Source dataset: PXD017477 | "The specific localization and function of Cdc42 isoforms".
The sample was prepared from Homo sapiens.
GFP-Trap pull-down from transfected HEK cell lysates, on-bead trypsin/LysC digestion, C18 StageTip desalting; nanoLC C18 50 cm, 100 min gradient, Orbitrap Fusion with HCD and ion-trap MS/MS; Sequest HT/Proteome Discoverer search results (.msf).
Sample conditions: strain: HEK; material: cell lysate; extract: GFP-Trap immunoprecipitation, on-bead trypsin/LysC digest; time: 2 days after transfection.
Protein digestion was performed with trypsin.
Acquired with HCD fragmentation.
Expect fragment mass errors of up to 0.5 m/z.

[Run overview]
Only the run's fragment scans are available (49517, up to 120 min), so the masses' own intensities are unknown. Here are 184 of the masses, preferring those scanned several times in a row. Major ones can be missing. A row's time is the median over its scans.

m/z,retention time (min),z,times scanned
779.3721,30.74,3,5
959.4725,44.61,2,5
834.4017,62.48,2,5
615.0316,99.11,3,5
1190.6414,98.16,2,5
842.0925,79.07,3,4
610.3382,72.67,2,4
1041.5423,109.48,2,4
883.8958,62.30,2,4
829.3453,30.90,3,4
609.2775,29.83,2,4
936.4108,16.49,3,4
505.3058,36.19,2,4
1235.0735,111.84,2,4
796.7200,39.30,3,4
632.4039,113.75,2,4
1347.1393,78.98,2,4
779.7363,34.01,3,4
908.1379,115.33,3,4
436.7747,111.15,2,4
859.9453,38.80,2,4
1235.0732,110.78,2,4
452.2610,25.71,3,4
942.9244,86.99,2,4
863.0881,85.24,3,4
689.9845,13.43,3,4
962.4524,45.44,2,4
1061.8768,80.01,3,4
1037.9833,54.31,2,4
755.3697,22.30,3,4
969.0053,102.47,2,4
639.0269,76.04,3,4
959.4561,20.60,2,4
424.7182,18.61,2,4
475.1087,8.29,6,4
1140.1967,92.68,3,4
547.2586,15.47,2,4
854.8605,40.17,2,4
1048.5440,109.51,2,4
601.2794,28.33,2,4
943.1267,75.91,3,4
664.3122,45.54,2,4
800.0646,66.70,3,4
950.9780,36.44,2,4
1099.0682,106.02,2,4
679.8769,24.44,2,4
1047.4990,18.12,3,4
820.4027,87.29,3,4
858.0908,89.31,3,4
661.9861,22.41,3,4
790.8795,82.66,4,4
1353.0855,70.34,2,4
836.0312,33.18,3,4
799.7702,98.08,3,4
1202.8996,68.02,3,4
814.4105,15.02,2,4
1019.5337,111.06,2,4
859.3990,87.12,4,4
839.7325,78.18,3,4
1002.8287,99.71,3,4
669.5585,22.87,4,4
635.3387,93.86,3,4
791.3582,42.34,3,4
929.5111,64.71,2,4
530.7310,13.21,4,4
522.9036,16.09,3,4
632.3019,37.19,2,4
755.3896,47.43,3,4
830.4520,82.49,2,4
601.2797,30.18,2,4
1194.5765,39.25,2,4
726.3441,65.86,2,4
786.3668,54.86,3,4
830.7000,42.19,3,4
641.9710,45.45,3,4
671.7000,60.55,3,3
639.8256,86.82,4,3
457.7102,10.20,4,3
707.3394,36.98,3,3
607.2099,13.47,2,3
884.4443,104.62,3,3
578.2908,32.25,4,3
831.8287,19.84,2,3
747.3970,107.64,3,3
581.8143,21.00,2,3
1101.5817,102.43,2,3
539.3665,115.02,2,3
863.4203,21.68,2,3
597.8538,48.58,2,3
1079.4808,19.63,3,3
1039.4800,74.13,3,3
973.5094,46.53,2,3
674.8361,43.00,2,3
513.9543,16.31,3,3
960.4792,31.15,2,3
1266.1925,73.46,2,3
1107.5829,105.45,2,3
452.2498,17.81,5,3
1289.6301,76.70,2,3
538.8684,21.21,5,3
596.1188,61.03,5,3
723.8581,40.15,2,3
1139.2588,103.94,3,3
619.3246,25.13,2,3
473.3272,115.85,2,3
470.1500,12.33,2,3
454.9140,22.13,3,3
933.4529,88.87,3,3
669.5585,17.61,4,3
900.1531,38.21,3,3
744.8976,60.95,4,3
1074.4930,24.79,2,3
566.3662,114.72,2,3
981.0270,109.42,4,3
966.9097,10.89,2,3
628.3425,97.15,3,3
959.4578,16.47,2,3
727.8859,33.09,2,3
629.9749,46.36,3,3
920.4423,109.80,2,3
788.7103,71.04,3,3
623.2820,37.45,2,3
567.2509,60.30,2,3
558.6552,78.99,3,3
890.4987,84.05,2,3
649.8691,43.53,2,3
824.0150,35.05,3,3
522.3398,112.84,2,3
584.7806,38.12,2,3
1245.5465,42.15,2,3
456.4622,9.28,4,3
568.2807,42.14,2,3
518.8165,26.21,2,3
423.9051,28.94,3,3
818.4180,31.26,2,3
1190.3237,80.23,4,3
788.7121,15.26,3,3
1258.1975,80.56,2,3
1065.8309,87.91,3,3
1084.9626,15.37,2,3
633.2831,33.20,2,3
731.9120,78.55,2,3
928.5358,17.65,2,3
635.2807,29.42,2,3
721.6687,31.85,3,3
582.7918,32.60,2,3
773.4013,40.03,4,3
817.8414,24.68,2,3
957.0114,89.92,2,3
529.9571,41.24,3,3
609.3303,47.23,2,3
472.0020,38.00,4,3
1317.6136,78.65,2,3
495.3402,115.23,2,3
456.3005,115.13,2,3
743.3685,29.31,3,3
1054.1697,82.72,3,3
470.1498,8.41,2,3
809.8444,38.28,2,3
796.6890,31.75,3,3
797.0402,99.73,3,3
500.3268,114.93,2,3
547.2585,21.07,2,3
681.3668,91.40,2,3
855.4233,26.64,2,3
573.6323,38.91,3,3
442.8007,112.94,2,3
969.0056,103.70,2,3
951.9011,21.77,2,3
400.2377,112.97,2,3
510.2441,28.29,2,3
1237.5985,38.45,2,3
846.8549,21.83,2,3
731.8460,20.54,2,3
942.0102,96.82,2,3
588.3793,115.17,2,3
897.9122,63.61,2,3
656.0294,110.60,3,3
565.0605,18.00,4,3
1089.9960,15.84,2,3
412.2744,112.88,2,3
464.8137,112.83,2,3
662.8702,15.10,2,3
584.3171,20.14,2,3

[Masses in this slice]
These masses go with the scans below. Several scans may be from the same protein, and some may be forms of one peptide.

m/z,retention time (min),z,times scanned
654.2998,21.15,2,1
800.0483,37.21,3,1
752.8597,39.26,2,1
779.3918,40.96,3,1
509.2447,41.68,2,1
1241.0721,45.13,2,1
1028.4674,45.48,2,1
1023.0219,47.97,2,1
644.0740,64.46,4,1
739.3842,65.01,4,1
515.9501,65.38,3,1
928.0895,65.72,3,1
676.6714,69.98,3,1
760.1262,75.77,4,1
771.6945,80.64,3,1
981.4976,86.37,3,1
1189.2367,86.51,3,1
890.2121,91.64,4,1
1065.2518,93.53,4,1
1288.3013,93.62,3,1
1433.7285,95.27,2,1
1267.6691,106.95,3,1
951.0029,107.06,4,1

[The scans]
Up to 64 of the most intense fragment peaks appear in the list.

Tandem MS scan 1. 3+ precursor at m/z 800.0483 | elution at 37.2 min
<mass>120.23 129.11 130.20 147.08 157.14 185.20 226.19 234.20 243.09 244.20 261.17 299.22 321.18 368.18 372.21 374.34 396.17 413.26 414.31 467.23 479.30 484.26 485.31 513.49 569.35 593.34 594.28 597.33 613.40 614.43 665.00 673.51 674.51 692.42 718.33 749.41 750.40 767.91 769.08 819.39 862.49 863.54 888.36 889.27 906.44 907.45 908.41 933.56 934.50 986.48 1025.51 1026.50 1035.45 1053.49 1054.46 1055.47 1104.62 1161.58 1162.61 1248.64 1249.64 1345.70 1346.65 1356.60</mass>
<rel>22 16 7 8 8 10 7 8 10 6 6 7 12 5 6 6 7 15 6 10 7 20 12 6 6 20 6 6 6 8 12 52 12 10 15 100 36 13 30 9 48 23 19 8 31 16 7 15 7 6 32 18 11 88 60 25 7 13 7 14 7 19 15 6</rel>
Assignments: 147.08 = y1; 234.20 = y2; 321.18 = y3; 479.30 = y5; 593.34 = y6; 692.42 = y7; 749.41 = y8; 862.49 = y9; 933.56 = y10; 467.23 = y10++; 1104.62 = y12; 1161.58 = y13; 1248.64 = y14; 1345.70 = y15; 673.51 = y15++; 718.33 = b6; 819.39 = b7; 906.44 = b8; 1053.49 = b9; 769.08 = b15++; 129.11 = y1-H2O; 374.34 = y4-H2O; 888.36 = b8-H2O; 1035.45 = b9-H2O; 1025.51 = a9; 120.23 = imm. F; 594.28 = y6 isotope; 750.40 = y8 isotope; 863.54 = y9 isotope; 889.27 = b8-H2O isotope; 907.45 = b8 isotope; 934.50 = y10 isotope; 1054.46 = b9 isotope; 1162.61 = y13 isotope; 1249.64 = y14 isotope; 1346.65 = y15 isotope
Proposed peptides:
  VSRMEDTSFPSGGNAIGVNSASSK [99%]
Protein: Protein enabled homolog (ENAH, Q8N8S7)

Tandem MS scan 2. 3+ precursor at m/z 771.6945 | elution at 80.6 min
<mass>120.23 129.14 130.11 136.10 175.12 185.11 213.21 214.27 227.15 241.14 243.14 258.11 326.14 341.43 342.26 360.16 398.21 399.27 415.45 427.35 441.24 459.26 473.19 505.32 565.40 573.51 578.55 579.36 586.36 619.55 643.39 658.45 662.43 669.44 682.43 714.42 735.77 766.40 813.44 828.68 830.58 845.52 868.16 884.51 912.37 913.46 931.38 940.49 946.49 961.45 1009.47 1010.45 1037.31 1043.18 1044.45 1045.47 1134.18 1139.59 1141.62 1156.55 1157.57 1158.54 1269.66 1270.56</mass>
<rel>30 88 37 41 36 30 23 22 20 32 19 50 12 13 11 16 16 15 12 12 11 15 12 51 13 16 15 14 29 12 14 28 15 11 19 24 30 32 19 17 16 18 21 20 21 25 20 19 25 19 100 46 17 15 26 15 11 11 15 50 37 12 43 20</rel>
Assignments: 175.12 = y1; 682.43 = y5; 912.37 = y7; 1009.47 = y8; 505.32 = y8++; 1156.55 = y9; 1269.66 = y10; 360.16 = b4; 459.26 = b5; 931.38 = b9; 1044.45 = b10; 868.16 = b16++; 441.24 = b5-H2O; 913.46 = b9-H2O; 1139.59 = b11-H2O; 120.23 = imm. F; 1010.45 = y8 isotope; 1045.47 = b10 isotope; 1270.56 = y10 isotope
Proposed peptides:
  TSGNVEDDLIIFPDDCEFKR [90%]
Protein: Proteasomal ubiquitin receptor ADRM1 (ADRM1, Q16186)

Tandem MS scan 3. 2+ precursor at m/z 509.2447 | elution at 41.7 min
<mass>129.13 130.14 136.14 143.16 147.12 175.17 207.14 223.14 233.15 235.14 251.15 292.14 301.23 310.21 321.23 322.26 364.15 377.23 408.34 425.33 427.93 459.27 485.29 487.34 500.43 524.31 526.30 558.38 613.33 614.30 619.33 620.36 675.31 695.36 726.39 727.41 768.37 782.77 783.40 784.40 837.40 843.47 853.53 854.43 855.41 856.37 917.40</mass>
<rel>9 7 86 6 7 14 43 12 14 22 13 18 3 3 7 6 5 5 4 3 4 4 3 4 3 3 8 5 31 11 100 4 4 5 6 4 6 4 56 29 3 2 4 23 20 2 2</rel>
Assignments: 175.17 = y1; 322.26 = y2; 425.33 = y3; 526.30 = y4; 613.33 = y5; 726.39 = y6; 783.40 = y7; 854.43 = y8; 427.93 = y8++; 235.14 = b2; 292.14 = b3; 843.47 = b8; 837.40 = y8-NH3; 207.14 = a2; 377.23 = a4; 500.43 = parent-H2O++; 614.30 = y5 isotope; 727.41 = y6 isotope; 784.40 = y7 isotope
Proposed peptides:
  YAGLSTCFR [90%]
Protein: Serine--tRNA ligase, cytoplasmic (SARS1, P49591)

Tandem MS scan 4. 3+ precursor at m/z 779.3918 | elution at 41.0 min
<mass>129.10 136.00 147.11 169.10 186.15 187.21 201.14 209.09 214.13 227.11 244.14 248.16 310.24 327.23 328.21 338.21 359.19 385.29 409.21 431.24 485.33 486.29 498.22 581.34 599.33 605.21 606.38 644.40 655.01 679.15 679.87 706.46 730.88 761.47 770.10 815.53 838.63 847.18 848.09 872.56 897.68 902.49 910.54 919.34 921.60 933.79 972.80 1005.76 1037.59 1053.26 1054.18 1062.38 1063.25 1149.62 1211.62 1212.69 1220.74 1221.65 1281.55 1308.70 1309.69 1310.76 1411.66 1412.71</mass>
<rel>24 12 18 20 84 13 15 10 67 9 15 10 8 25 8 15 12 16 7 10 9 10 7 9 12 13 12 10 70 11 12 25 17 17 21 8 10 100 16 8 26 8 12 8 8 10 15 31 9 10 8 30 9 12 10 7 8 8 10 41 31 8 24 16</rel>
Assignments: 147.11 = y1; 244.14 = y2; 872.56 = y7; 1211.62 = y10; 1308.70 = y11; 655.01 = y11++; 1411.66 = y12; 706.46 = y12++; 847.18 = y15++; 897.68 = y16++; 1005.76 = y18++; 1062.38 = y19++; 214.13 = b2; 327.23 = b3; 644.40 = b6; 129.10 = y1-H2O; 227.11 = y2-NH3; 1053.26 = y19-H2O++; 310.24 = b3-NH3; 186.15 = a2; 1212.69 = y10 isotope; 1309.69 = y11 isotope; 1412.71 = y12 isotope
Proposed peptides:
  NVLSETPAICPPQNTENQRPK [90%]
Protein: WD repeat and HMG-box DNA-binding protein 1 (WDHD1, O75717)

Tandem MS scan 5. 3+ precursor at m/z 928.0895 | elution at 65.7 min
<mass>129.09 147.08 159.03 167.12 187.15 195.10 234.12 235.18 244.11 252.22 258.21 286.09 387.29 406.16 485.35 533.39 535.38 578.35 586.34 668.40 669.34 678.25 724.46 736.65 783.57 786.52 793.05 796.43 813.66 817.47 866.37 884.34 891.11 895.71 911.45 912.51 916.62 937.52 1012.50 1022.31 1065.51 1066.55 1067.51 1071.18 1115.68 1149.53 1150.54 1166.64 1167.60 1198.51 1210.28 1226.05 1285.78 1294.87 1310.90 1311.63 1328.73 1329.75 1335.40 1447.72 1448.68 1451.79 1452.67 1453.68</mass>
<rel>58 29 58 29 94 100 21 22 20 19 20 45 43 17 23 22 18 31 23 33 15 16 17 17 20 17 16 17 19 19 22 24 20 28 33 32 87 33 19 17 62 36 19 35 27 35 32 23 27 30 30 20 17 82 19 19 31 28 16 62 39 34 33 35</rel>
Assignments: 147.08 = y1; 406.16 = y4; 578.35 = y6; 937.52 = y9; 1149.53 = y11; 1447.72 = y14; 724.46 = y14++; 793.05 = y15++; 1115.68 = y20++; 1294.87 = y24++; 195.10 = b2; 252.22 = b3; 796.43 = b8; 1012.50 = b10; 1198.51 = b11; 817.47 = b15++; 866.37 = b16++; 129.09 = y1-H2O; 244.11 = y2-H2O; 1285.78 = y24-H2O++; 234.12 = b3-H2O; 167.12 = a2; 668.40 = b12++ or b7; 159.03 = imm. W; 1150.54 = y11 isotope; 1448.68 = y14 isotope
Proposed peptides:
  GHGDSVDQLCWHPSNPDLFVTASGDK [90%]
Protein: THO complex subunit 3 (THOC3, Q96J01)

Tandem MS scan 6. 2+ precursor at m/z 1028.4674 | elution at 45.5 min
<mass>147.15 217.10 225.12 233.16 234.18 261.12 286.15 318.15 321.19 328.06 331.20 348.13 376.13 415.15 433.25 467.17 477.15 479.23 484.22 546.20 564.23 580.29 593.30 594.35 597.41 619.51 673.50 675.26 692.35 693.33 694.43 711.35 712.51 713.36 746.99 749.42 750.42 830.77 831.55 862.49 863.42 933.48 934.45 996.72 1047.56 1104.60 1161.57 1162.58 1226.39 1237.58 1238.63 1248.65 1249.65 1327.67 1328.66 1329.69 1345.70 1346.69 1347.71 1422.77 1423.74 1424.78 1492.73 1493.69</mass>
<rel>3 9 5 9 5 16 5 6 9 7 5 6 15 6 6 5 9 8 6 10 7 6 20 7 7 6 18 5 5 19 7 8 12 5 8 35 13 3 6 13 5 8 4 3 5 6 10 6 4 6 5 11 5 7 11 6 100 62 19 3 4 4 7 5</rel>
Relative to scan 1, the neutral mass is about 342.20 Da lighter. The peaks in common include scan 1's y9, y10, y10++, y12, y13, y14, y15 and y15++. Moved by the same mass: scan 1's b6 to 376.13 (b3 here), b7 to 477.15 (b4 here), b8 to 564.23 (b5 here), b9 to 711.35 (b6 here).
Assignments: 147.15 = y1; 234.18 = y2; 321.19 = y3; 479.23 = y5; 593.30 = y6; 692.35 = y7; 749.42 = y8; 862.49 = y9; 933.48 = y10; 467.17 = y10++; 1047.56 = y11; 1104.60 = y12; 1161.57 = y13; 1248.65 = y14; 1345.70 = y15; 673.50 = y15++; 1492.73 = y16; 746.99 = y16++; 261.12 = b2; 376.13 = b3; 477.15 = b4; 564.23 = b5; 711.35 = b6; 217.10 = y2-NH3; 675.26 = y7-NH3; 1327.67 = y15-H2O; 1328.66 = y15-NH3; 546.20 = b5-H2O; 693.33 = b6-H2O; 233.16 = a2; 348.13 = a3; 594.35 = y6 isotope; 694.43 = b6-H2O isotope; 750.42 = y8 isotope; 863.42 = y9 isotope; 1162.58 = y13 isotope; 1249.65 = y14 isotope; 1329.69 = y15-NH3 isotope; 1346.69 = y15 isotope; 1493.69 = y16 isotope
Proposed peptides:
  MEDTSFPSGGNAIGVNSASSK [99%]
Protein: Protein enabled homolog (ENAH, Q8N8S7)

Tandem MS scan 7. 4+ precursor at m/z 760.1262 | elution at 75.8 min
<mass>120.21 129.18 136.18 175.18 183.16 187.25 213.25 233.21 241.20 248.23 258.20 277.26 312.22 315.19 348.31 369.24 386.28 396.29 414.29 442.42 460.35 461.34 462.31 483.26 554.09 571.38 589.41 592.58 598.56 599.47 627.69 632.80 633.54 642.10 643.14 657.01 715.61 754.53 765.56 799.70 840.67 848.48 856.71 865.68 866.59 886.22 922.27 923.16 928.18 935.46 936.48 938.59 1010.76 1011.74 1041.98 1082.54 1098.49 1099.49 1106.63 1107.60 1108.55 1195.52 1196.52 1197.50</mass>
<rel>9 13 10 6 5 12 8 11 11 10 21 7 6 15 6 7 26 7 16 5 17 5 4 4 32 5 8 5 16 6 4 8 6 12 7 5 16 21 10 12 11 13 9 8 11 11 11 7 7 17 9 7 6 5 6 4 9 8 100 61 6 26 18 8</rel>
Assignments: 248.23 = y2; 460.35 = y4; 589.41 = y5; 848.48 = y7; 935.46 = y8; 1098.49 = y9; 1195.52 = y10; 598.56 = y10++; 928.18 = y16++; 213.25 = b2; 233.21 = b4++; 1082.54 = b10; 592.58 = b11++; 642.10 = b12++; 715.61 = b13++; 865.68 = b16++; 922.27 = b17++; 129.18 = y1-H2O; 571.38 = y5-H2O; 799.70 = b15-H2O++; 856.71 = b16-H2O++; 120.21 = imm. F; 136.18 = imm. Y; 461.34 = y4 isotope; 936.48 = y8 isotope; 1099.49 = y9 isotope; 1196.52 = y10 isotope
Proposed peptides:
  VLHDSSKDSITVFVSNLPYSMQEPDTK [99%]
Protein: Spliceosome associated factor 3, U4/U6 recycling protein (SART3, Q15020)

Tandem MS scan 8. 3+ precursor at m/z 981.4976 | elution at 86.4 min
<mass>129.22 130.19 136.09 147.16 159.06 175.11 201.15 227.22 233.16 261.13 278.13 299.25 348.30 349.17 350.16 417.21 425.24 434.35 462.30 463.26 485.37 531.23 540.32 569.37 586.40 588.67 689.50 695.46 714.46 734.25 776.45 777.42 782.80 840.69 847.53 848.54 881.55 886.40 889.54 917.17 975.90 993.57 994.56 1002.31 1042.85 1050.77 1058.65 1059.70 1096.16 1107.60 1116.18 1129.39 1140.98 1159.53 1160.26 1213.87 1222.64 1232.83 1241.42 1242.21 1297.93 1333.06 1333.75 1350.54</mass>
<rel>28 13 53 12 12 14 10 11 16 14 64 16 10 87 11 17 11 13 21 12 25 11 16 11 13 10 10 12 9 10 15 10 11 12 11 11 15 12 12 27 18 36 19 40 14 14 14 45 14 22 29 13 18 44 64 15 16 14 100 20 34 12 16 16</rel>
Assignments: 147.16 = y1; 425.24 = y3; 540.32 = y4; 993.57 = y8; 1107.60 = y9; 1222.64 = y10; 782.80 = y13++; 881.55 = y15++; 917.17 = y16++; 1002.31 = y18++; 1059.70 = y19++; 1116.18 = y20++; 1159.53 = y21++; 1241.42 = y22++; 1297.93 = y23++; 278.13 = b2; 349.17 = b3; 462.30 = b4; 129.22 = y1-H2O; 1050.77 = y19-H2O++; 261.13 = b2-NH3; 695.46 = b6-NH3; 136.09 = imm. Y; 350.16 = b3 isotope; 994.56 = y8 isotope
Proposed peptides:
  YNALYSLDGLAVVNVKDNPPMKDMFK [99%]
Protein: Exocyst complex component 8 (EXOC8, Q8IYI6)

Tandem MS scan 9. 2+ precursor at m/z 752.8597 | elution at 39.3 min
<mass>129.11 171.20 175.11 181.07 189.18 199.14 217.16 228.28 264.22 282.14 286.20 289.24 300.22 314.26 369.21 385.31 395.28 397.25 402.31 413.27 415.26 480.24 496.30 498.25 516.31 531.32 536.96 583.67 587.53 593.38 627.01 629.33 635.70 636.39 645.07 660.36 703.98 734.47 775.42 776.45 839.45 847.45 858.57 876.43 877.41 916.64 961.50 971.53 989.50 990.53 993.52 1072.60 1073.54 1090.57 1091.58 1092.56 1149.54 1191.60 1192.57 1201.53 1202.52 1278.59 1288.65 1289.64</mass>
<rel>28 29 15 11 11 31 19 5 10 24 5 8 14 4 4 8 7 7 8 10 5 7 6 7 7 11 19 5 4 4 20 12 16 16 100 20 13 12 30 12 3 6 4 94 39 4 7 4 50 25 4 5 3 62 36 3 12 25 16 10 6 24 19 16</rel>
Assignments: 175.11 = y1; 289.24 = y2; 402.31 = y3; 531.32 = y4; 660.36 = y5; 775.42 = y6; 876.43 = y7; 989.50 = y8; 1090.57 = y9; 1191.60 = y10; 1288.65 = y11; 645.07 = y11++; 217.16 = b2; 314.26 = b3; 415.26 = b4; 516.31 = b5; 629.33 = b6; 385.31 = y3-NH3; 971.53 = y8-H2O; 1072.60 = y9-H2O; 536.96 = y9-H2O++; 199.14 = b2-H2O; 397.25 = b4-H2O; 498.25 = b5-H2O; 189.18 = a2; 286.20 = a3; 776.45 = y6 isotope; 877.41 = y7 isotope; 990.53 = y8 isotope; 1091.58 = y9 isotope; 1192.57 = y10 isotope; 1289.64 = y11 isotope
Proposed peptides:
  TDPTTLTDEEINR [99%]
Protein: C-1-tetrahydrofolate synthase, cytoplasmic (MTHFD1, P11586)

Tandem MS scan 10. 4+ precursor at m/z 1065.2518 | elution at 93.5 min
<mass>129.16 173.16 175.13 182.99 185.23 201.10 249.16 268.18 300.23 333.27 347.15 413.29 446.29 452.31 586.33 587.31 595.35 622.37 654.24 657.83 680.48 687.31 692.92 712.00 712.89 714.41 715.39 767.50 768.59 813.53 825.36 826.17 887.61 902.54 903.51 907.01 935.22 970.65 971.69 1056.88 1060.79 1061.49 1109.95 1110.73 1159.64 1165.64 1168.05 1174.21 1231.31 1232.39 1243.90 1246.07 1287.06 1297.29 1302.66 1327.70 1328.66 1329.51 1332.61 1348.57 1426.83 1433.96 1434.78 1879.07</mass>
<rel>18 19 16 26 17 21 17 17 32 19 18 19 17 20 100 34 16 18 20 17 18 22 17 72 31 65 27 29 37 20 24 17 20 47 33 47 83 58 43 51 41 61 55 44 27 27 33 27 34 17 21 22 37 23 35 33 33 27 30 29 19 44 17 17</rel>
Assignments: 175.13 = y1; 333.27 = y3; 595.35 = y5; 768.59 = y14++; 935.22 = y17++; 970.65 = y18++; 1109.95 = y20++; 1174.21 = y21++; 1231.31 = y22++; 249.16 = b2-NH3; 654.24 = b5-NH3; 712.00 = b11++ or y13++
Proposed peptides:
  QHEEFIWLHDSFVENEDYAGYIIPPAPPRPDFDASR [90%]
Protein: Sorting nexin-6 (SNX6, Q9UNH7)

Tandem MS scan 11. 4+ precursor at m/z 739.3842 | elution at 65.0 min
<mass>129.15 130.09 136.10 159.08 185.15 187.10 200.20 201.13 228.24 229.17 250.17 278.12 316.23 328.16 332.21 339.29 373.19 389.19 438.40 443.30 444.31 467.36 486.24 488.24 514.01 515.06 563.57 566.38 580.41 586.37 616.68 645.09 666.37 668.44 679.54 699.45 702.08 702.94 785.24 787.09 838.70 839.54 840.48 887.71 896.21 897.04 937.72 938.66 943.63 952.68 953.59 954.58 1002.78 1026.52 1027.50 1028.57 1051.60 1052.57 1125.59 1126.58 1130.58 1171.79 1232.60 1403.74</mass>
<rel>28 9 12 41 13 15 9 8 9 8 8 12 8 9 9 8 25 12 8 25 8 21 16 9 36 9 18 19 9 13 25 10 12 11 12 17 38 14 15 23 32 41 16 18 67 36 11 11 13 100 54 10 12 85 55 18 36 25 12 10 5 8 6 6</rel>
Assignments: 443.30 = y4; 699.45 = y6; 1026.52 = y9; 514.01 = y9++; 1125.59 = y10; 563.57 = y10++; 645.09 = y11++; 702.08 = y12++; 787.09 = y14++; 838.70 = y15++; 896.21 = y16++; 952.68 = y17++; 668.44 = y18+++; 187.10 = b2; 373.19 = b3; 486.24 = b4; 839.54 = b8; 1051.60 = b10; 328.16 = y3-H2O; 943.63 = y17-H2O++; 586.37 = a5; 136.10 = imm. Y; 159.08 = imm. W; 444.31 = y4 isotope; 840.48 = b8 isotope; 1027.50 = y9 isotope; 1052.57 = b10 isotope; 1126.58 = y10 isotope
Proposed peptides:
  GEWIKPGAIVIDCGINYVPDDKKPNGR [90%]
Protein: C-1-tetrahydrofolate synthase, cytoplasmic (MTHFD1, P11586)

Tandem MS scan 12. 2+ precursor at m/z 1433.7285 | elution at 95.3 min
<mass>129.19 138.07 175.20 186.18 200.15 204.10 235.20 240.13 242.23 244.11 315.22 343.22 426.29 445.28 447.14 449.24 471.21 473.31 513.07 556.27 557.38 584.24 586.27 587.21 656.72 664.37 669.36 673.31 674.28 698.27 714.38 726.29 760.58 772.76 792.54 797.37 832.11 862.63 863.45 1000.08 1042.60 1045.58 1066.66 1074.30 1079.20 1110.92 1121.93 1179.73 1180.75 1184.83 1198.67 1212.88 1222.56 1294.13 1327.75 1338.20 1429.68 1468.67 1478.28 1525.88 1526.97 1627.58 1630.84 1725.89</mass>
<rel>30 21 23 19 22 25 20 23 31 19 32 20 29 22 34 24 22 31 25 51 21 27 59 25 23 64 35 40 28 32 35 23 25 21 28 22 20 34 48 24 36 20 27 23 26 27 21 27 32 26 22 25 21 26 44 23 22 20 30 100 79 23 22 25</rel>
Assignments: 204.10 = y2; 449.24 = y5; 664.37 = y7; 792.54 = y8; 863.45 = y9; 1525.88 = y15; 1725.89 = y17; 242.23 = b2; 556.27 = b5; 669.36 = b6; 129.19 = y1-H2O; 186.18 = y2-H2O; 343.22 = a3; 557.38 = b5 isotope; 1526.97 = y15 isotope
Proposed peptides:
  IQENALPMMLAEPPQNLIAQSQSGTGK [90%]
Protein: ATP-dependent RNA helicase DDX19A (DDX19A, Q9NUU7)

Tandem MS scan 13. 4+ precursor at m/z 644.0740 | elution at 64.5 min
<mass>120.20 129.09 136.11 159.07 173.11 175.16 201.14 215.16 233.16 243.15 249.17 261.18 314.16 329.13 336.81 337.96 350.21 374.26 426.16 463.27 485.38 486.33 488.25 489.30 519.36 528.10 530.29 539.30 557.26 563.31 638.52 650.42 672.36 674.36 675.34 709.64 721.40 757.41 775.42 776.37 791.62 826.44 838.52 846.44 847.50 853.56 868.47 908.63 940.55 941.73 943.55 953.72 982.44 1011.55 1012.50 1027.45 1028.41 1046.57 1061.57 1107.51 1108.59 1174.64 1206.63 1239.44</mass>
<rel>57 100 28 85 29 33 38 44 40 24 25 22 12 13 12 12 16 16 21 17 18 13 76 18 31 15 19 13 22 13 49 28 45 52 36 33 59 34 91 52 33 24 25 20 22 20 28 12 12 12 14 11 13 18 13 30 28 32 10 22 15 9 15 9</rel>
Assignments: 175.16 = y1; 374.26 = y3; 488.25 = y4; 674.36 = y5; 337.96 = y5++; 775.42 = y6; 846.44 = y7; 1107.51 = y9; 1206.63 = y10; 853.56 = y15++; 519.36 = b4; 650.42 = b5; 721.40 = b6; 868.47 = b7; 982.44 = b8; 757.41 = y6-H2O; 941.73 = b17-H2O++; 120.20 = imm. F; 136.11 = imm. Y; 159.07 = imm. W; 489.30 = y4 isotope; 776.37 = y6 isotope; 1108.59 = y9 isotope
Proposed peptides:
  KYNIMAFNAADKVNFATWNQAR [99%]
Protein: General transcription factor IIF subunit 1 (GTF2F1, P35269)

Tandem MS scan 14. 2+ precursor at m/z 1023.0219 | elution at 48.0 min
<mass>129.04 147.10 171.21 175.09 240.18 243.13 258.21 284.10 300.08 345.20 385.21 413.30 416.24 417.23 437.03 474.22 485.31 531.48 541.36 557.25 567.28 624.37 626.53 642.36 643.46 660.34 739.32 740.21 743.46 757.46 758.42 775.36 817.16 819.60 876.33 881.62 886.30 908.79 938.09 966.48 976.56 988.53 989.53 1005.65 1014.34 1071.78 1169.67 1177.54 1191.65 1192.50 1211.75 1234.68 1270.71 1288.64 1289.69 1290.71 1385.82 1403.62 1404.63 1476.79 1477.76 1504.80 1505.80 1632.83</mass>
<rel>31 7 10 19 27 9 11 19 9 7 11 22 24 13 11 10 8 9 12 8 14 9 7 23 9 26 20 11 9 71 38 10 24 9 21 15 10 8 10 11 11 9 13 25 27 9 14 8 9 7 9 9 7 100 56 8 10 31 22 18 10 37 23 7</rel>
Compared with scan 9, this peptide measures about 540.32 Da heavier. Shared peaks include scan 9's y1, y4, y5, y6, y7, y8, y10 and y11. Moved by the same mass: that scan's b2 to 757.46 (b7 here), b6 to 1169.67 (b11 here).
Assignments: 175.09 = y1; 531.48 = y4; 660.34 = y5; 775.36 = y6; 876.33 = y7; 989.53 = y8; 1191.65 = y10; 1288.64 = y11; 1403.62 = y12; 1504.80 = y13; 1632.83 = y14; 817.16 = y14++; 881.62 = y15++; 938.09 = y16++; 966.48 = y17++; 171.21 = b2; 284.10 = b3; 413.30 = b4; 541.36 = b5; 642.36 = b6; 757.46 = b7; 1169.67 = b11; 1270.71 = b12; 1385.82 = b13; 624.37 = b6-H2O; 739.32 = b7-H2O; 385.21 = a4 or y3-NH3; 1014.34 = parent-H2O++; 643.46 = b6 isotope; 740.21 = b7-H2O isotope; 758.42 = b7 isotope; 1192.50 = y10 isotope; 1289.69 = y11 isotope; 1404.63 = y12 isotope; 1505.80 = y13 isotope
Proposed peptides:
  LGIEKTDPTTLTDEEINR [99%]
Protein: C-1-tetrahydrofolate synthase, cytoplasmic (MTHFD1, P11586)

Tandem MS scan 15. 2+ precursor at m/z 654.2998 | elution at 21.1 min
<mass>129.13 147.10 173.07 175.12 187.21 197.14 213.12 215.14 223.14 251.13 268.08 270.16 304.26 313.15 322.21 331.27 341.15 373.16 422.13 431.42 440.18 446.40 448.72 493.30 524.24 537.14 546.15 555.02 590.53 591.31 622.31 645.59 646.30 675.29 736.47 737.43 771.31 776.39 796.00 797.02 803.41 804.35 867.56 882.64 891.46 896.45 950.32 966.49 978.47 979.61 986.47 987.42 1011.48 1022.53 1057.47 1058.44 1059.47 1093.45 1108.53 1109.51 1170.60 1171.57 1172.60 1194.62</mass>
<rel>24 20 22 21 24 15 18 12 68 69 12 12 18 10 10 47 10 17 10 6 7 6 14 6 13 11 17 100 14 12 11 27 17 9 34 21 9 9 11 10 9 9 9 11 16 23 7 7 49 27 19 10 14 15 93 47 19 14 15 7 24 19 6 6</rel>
Assignments: 175.12 = y1; 422.13 = y4; 771.31 = y6; 986.47 = y8; 1057.47 = y9; 1170.60 = y10; 251.13 = b2; 322.21 = b3; 304.26 = b3-H2O; 223.14 = a2; 645.59 = parent-H2O++; 987.42 = y8 isotope; 1058.44 = y9 isotope; 1171.57 = y10 isotope
Proposed peptides:
  HLASQYWGCSR [90%]
Protein: TBC1 domain family member 9B (TBC1D9B, Q66K14)

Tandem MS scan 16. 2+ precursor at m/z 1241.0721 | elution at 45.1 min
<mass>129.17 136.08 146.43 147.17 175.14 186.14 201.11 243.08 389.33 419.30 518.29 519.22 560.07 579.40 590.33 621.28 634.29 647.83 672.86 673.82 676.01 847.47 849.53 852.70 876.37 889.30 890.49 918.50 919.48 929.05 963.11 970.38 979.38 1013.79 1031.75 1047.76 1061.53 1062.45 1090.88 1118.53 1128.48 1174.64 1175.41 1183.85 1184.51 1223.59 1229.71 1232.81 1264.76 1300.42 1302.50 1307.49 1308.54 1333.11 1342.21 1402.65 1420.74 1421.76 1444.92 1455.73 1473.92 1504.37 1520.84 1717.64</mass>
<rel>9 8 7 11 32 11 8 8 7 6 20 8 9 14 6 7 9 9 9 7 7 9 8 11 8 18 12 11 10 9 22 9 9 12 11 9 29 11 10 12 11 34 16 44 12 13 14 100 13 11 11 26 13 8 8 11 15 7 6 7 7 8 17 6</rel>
Assignments: 175.14 = y1; 419.30 = y3; 518.29 = y4; 918.50 = y7; 1174.64 = y9; 1420.74 = y11; 1183.85 = y20++; 621.28 = b6; 889.30 = b8; 1061.53 = b10; 1307.49 = b12; 1402.65 = y11-H2O; 519.22 = y4 isotope; 890.49 = b8 isotope; 1062.45 = b10 isotope; 1308.54 = b12 isotope; 1421.76 = y11 isotope
Proposed peptides:
  DFTVSAMHGDMDQKERDVIMR [90%]
Protein: Eukaryotic initiation factor 4A-I (EIF4A1, P60842)

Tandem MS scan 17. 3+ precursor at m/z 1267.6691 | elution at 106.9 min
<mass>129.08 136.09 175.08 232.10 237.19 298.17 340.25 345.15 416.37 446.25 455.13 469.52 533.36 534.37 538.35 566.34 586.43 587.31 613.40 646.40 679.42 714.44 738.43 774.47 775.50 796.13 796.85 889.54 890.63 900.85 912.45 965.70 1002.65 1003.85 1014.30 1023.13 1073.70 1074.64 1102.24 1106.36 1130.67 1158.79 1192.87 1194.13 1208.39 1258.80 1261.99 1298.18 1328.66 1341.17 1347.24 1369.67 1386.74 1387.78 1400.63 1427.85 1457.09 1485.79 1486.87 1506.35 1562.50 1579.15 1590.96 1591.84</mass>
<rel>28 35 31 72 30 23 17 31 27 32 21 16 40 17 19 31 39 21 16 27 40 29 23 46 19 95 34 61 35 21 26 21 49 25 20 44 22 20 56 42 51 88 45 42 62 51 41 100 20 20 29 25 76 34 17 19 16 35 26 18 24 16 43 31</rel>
Assignments: 175.08 = y1; 232.10 = y2; 345.15 = y3; 446.25 = y4; 533.36 = y5; 646.40 = y6; 774.47 = y7; 889.54 = y8; 1002.65 = y9; 1130.67 = y10; 1258.80 = y11; 1386.74 = y12; 1485.79 = y13; 1106.36 = y20++; 566.34 = b5; 679.42 = b6; 340.25 = b6++; 738.43 = b13++; 1590.96 = b14; 796.13 = b14++; 965.70 = b17++; 1023.13 = b18++; 1073.70 = b19++; 1102.24 = b20++; 1158.79 = b21++; 1208.39 = b22++; 1400.63 = b25++; 1457.09 = b26++; 1369.67 = y12-NH3; 1014.30 = b18-H2O++; 538.35 = a5; 1261.99 = parent-H2O+++; 534.37 = y5 isotope; 775.50 = y7 isotope; 890.63 = y8 isotope; 1387.78 = y12 isotope; 1486.87 = y13 isotope; 1591.84 = b14 isotope
Proposed peptides:
  LESVHIILRDGLEDPLEDTGLVQQQLDQLSTIGR [99%]
Protein: Exportin-7 (XPO7, Q9UIA9)

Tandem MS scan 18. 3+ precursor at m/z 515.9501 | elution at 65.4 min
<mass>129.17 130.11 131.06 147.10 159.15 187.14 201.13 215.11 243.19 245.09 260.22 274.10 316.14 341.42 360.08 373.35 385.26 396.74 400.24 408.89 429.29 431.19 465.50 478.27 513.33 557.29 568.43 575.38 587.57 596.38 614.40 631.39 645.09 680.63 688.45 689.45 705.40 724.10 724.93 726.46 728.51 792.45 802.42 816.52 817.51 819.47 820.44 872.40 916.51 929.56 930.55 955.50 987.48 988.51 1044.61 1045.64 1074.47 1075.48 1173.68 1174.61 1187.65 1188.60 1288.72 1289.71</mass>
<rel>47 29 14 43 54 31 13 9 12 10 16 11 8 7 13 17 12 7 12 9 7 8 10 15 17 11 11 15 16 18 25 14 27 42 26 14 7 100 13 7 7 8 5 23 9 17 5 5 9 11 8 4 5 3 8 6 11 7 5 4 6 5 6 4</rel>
Assignments: 147.10 = y1; 260.22 = y2; 373.35 = y3; 575.38 = y5; 688.45 = y6; 816.52 = y7; 408.89 = y7++; 929.56 = y8; 465.50 = y8++; 1044.61 = y9; 1288.72 = y11; 645.09 = y11++; 680.63 = y12++; 724.10 = y13++; 187.14 = b2; 129.17 = y1-H2O; 243.19 = y2-NH3; 557.29 = y5-H2O; 159.15 = a2; 400.24 = y7-NH3++ or y7-H2O++; 587.57 = y10++ or b11++; 689.45 = y6 isotope; 817.51 = y7 isotope; 930.55 = y8 isotope; 1045.64 = y9 isotope; 1289.71 = y11 isotope
Proposed peptides:
  VSADEDLKLSDLLK [99%]
Protein: Sorting nexin-6 (SNX6, Q9UNH7)

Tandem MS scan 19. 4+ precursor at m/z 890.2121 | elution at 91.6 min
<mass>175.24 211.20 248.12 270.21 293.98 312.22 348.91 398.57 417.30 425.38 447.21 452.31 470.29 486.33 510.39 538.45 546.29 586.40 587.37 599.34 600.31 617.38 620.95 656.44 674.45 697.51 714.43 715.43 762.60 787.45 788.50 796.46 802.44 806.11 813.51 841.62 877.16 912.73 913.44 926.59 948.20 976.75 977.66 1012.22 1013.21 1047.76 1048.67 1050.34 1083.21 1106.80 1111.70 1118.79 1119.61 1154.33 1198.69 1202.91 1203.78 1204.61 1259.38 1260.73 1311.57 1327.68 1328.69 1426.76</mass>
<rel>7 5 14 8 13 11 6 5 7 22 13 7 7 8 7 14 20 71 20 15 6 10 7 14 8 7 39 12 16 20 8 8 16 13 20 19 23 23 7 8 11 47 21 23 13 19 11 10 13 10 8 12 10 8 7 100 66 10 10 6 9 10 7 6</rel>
Assignments: 425.38 = y3; 348.91 = y5++; 762.60 = y16++; 806.11 = y17++; 841.62 = y18++; 877.16 = y19++; 912.73 = y20++; 948.20 = y21++; 976.75 = y22++; 1012.22 = y23++; 1047.76 = y24++; 1083.21 = y25++; 1118.79 = y26++; 1154.33 = y27++; 1202.91 = y28++; 802.44 = y28+++; 1259.38 = y29++; 417.30 = b4; 617.38 = b6; 714.43 = b7; 486.33 = b5-H2O; 599.34 = b6-H2O; 600.31 = b6-H2O isotope; 715.43 = b7 isotope
Proposed peptides:
  SSLESIPLTLLPAAAAAGAAAASGGEEGVGGAGGRDHLR [99%]
Protein: Exocyst complex component 8 (EXOC8, Q8IYI6)

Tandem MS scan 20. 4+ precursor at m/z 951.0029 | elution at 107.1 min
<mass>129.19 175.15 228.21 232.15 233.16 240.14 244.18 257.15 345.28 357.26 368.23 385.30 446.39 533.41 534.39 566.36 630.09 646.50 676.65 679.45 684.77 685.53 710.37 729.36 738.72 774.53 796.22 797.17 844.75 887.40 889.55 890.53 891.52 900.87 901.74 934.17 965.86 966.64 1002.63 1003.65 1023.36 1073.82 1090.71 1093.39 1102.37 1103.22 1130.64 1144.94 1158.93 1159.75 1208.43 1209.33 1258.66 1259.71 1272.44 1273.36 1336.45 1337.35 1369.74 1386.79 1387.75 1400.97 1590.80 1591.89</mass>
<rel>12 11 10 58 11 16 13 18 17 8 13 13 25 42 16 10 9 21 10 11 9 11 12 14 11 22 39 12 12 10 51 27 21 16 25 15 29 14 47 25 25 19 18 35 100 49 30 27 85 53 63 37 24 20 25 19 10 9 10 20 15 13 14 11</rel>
The same neutral mass as scan 17, at another charge and at about the same time. Recurring here: scan 17's y5, y6, y7, y8, y9, y10, y11 and y12.
Assignments: 175.15 = y1; 232.15 = y2; 345.28 = y3; 446.39 = y4; 533.41 = y5; 646.50 = y6; 774.53 = y7; 889.55 = y8; 1002.63 = y9; 1130.64 = y10; 1258.66 = y11; 630.09 = y11++; 1386.79 = y12; 566.36 = b5; 679.45 = b6; 738.72 = b13++; 1590.80 = b14; 796.22 = b14++; 844.75 = b15++; 1023.36 = b18++; 1073.82 = b19++; 1102.37 = b20++; 1158.93 = b21++; 1208.43 = b22++; 1272.44 = b23++; 1336.45 = b24++; 934.17 = b25+++; 1369.74 = y12-NH3; 1093.39 = b20-H2O++; 534.39 = y5 isotope; 890.53 = y8 isotope; 1003.65 = y9 isotope; 1259.71 = y11 isotope; 1387.75 = y12 isotope; 1591.89 = b14 isotope
Proposed peptides:
  LESVHIILRDGLEDPLEDTGLVQQQLDQLSTIGR [99%]
Protein: Exportin-7 (XPO7, Q9UIA9)

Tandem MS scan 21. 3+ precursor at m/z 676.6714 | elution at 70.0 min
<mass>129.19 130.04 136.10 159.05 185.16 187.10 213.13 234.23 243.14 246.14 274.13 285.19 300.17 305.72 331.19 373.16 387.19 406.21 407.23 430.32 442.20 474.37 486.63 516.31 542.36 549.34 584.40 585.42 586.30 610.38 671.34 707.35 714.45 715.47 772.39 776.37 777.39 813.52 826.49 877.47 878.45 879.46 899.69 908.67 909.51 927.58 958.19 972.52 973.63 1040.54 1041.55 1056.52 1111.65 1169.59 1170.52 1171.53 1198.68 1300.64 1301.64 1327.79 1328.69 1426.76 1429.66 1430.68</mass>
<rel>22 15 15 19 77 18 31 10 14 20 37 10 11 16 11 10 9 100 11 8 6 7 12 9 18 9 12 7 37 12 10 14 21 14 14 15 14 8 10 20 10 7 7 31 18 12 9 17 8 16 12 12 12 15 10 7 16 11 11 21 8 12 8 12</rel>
Assignments: 234.23 = y2; 246.14 = y4++; 707.35 = y6; 877.47 = y8; 1040.54 = y9; 1169.59 = y10; 1300.64 = y11; 1429.66 = y12; 908.67 = y15++; 958.19 = y16++; 213.13 = b2; 300.17 = b3; 129.19 = y1-H2O; 474.37 = y4-NH3; 899.69 = y15-H2O++; 185.16 = a2; 136.10 = imm. Y; 159.05 = imm. W; 878.45 = y8 isotope; 1041.55 = y9 isotope; 1170.52 = y10 isotope
Proposed peptides:
  IVSWLEMEYGLSEKESK [99%]
Protein: Peptidyl-prolyl cis-trans isomerase FKBP5 (FKBP5, Q13451)

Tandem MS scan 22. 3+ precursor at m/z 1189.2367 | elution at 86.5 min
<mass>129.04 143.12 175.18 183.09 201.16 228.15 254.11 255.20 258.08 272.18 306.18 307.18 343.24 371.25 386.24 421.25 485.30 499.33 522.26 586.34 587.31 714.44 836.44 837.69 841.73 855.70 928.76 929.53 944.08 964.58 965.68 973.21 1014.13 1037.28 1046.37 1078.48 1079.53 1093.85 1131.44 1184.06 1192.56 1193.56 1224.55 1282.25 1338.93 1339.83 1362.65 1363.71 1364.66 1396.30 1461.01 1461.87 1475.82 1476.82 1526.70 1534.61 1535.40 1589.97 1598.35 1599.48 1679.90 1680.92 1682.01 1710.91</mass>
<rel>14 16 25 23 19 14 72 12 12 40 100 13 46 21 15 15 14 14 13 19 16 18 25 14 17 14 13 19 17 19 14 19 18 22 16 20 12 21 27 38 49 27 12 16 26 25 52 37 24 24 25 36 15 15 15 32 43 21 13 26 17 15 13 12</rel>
Assignments: 175.18 = y1; 306.18 = y2; 421.25 = y3; 522.26 = y4; 836.44 = y7; 964.58 = y8; 1078.48 = y9; 1192.56 = y10; 1362.65 = y12; 1475.82 = y13; 1224.55 = y21++; 1338.93 = y23++; 1461.01 = y25++; 1534.61 = y26++; 1598.35 = y27++; 201.16 = b2; 272.18 = b3; 371.25 = b4; 499.33 = b5; 1046.37 = b18++; 183.09 = b2-H2O; 254.11 = b3-H2O; 343.24 = a4; 855.70 = y15++ or b15++; 928.76 = b16++ or y16++; 1131.44 = b30+++ or b20++; 965.68 = y8 isotope; 1079.53 = y9 isotope; 1193.56 = y10 isotope; 1363.71 = y12 isotope; 1476.82 = y13 isotope
Proposed peptides:
  LSAVQFMLNNHTSEHFSFLGINNQSNLTDMR [99%]
Protein: Exportin-7 (XPO7, Q9UIA9)

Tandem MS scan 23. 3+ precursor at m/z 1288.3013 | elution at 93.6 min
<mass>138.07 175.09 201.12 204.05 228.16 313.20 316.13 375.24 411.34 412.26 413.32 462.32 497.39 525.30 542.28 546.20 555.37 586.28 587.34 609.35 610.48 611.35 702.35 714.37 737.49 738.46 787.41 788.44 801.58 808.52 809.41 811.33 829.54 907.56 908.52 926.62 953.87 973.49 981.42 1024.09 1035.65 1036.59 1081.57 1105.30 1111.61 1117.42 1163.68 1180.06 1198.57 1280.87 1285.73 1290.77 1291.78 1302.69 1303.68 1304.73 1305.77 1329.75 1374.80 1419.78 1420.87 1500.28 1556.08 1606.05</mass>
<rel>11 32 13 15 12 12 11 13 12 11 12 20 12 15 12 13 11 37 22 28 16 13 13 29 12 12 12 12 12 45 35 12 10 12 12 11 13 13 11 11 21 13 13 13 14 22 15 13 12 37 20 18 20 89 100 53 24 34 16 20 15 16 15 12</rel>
Assignments: 175.09 = y1; 375.24 = y3; 462.32 = y4; 609.35 = y5; 737.49 = y6; 808.52 = y7; 907.56 = y8; 1035.65 = y9; 1163.68 = y10; 1291.78 = y11; 1419.78 = y12; 542.28 = b5; 829.54 = b8; 1285.73 = b13; 1280.87 = y22-H2O++; 525.30 = b5-NH3; 1036.59 = y9 isotope; 1420.87 = y12 isotope
Proposed peptides:
  QSVNISLSGCQPAPEGYSPTLQWQQQQVAQFSTVR [90%]
Protein: Gem-associated protein 2 (GEMIN2, O14893)

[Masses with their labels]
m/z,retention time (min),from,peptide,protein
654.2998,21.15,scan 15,HLASQYWGCSR,TBC1D9B
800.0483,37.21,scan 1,VSRMEDTSFPSGGNAIGVNSASSK,ENAH
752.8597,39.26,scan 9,TDPTTLTDEEINR,MTHFD1
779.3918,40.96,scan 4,NVLSETPAICPPQNTENQRPK,WDHD1
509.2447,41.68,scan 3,YAGLSTCFR,SARS1
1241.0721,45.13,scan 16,DFTVSAMHGDMDQKERDVIMR,EIF4A1
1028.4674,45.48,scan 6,MEDTSFPSGGNAIGVNSASSK,ENAH
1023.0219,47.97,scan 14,LGIEKTDPTTLTDEEINR,MTHFD1
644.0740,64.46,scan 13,KYNIMAFNAADKVNFATWNQAR,GTF2F1
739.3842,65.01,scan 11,GEWIKPGAIVIDCGINYVPDDKKPNGR,MTHFD1
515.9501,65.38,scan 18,VSADEDLKLSDLLK,SNX6
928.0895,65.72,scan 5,GHGDSVDQLCWHPSNPDLFVTASGDK,THOC3
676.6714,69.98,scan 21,IVSWLEMEYGLSEKESK,FKBP5
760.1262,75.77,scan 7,VLHDSSKDSITVFVSNLPYSMQEPDTK,SART3
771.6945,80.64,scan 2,TSGNVEDDLIIFPDDCEFKR,ADRM1
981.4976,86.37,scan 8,YNALYSLDGLAVVNVKDNPPMKDMFK,EXOC8
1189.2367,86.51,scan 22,LSAVQFMLNNHTSEHFSFLGINNQSNLTDMR,XPO7
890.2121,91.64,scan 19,SSLESIPLTLLPAAAAAGAAAASGGEEGVGGAGGRDHLR,EXOC8
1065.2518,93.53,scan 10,QHEEFIWLHDSFVENEDYAGYIIPPAPPRPDFDASR,SNX6
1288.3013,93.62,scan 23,QSVNISLSGCQPAPEGYSPTLQWQQQQVAQFSTVR,GEMIN2
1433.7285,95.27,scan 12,IQENALPMMLAEPPQNLIAQSQSGTGK,DDX19A
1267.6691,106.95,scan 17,LESVHIILRDGLEDPLEDTGLVQQQLDQLSTIGR,XPO7
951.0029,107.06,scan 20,LESVHIILRDGLEDPLEDTGLVQQQLDQLSTIGR,XPO7

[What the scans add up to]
- Scans 1 and 6: 2 peptides of Protein enabled homolog (ENAH, Q8N8S7). These scans cover residues 404-427 of its 591 residues.
- Scans 8 and 19: 2 peptides of Exocyst complex component 8 (EXOC8, Q8IYI6). These scans cover residues 96-134 and 227-252 of its 725 residues.
- Scans 9, 11 and 14: 3 peptides of C-1-tetrahydrofolate synthase, cytoplasmic (MTHFD1, P11586). These scans cover residues 224-250 and 500-517 of its 935 residues.
- Scans 10 and 18: 2 peptides of Sorting nexin-6 (SNX6, Q9UNH7). These scans cover residues 69-104 and 284-297 of its 406 residues.
- Scans 17, 20 and 22: 2 peptides of Exportin-7 (XPO7, Q9UIA9). These scans cover residues 418-451 and 633-663 of its 1087 residues.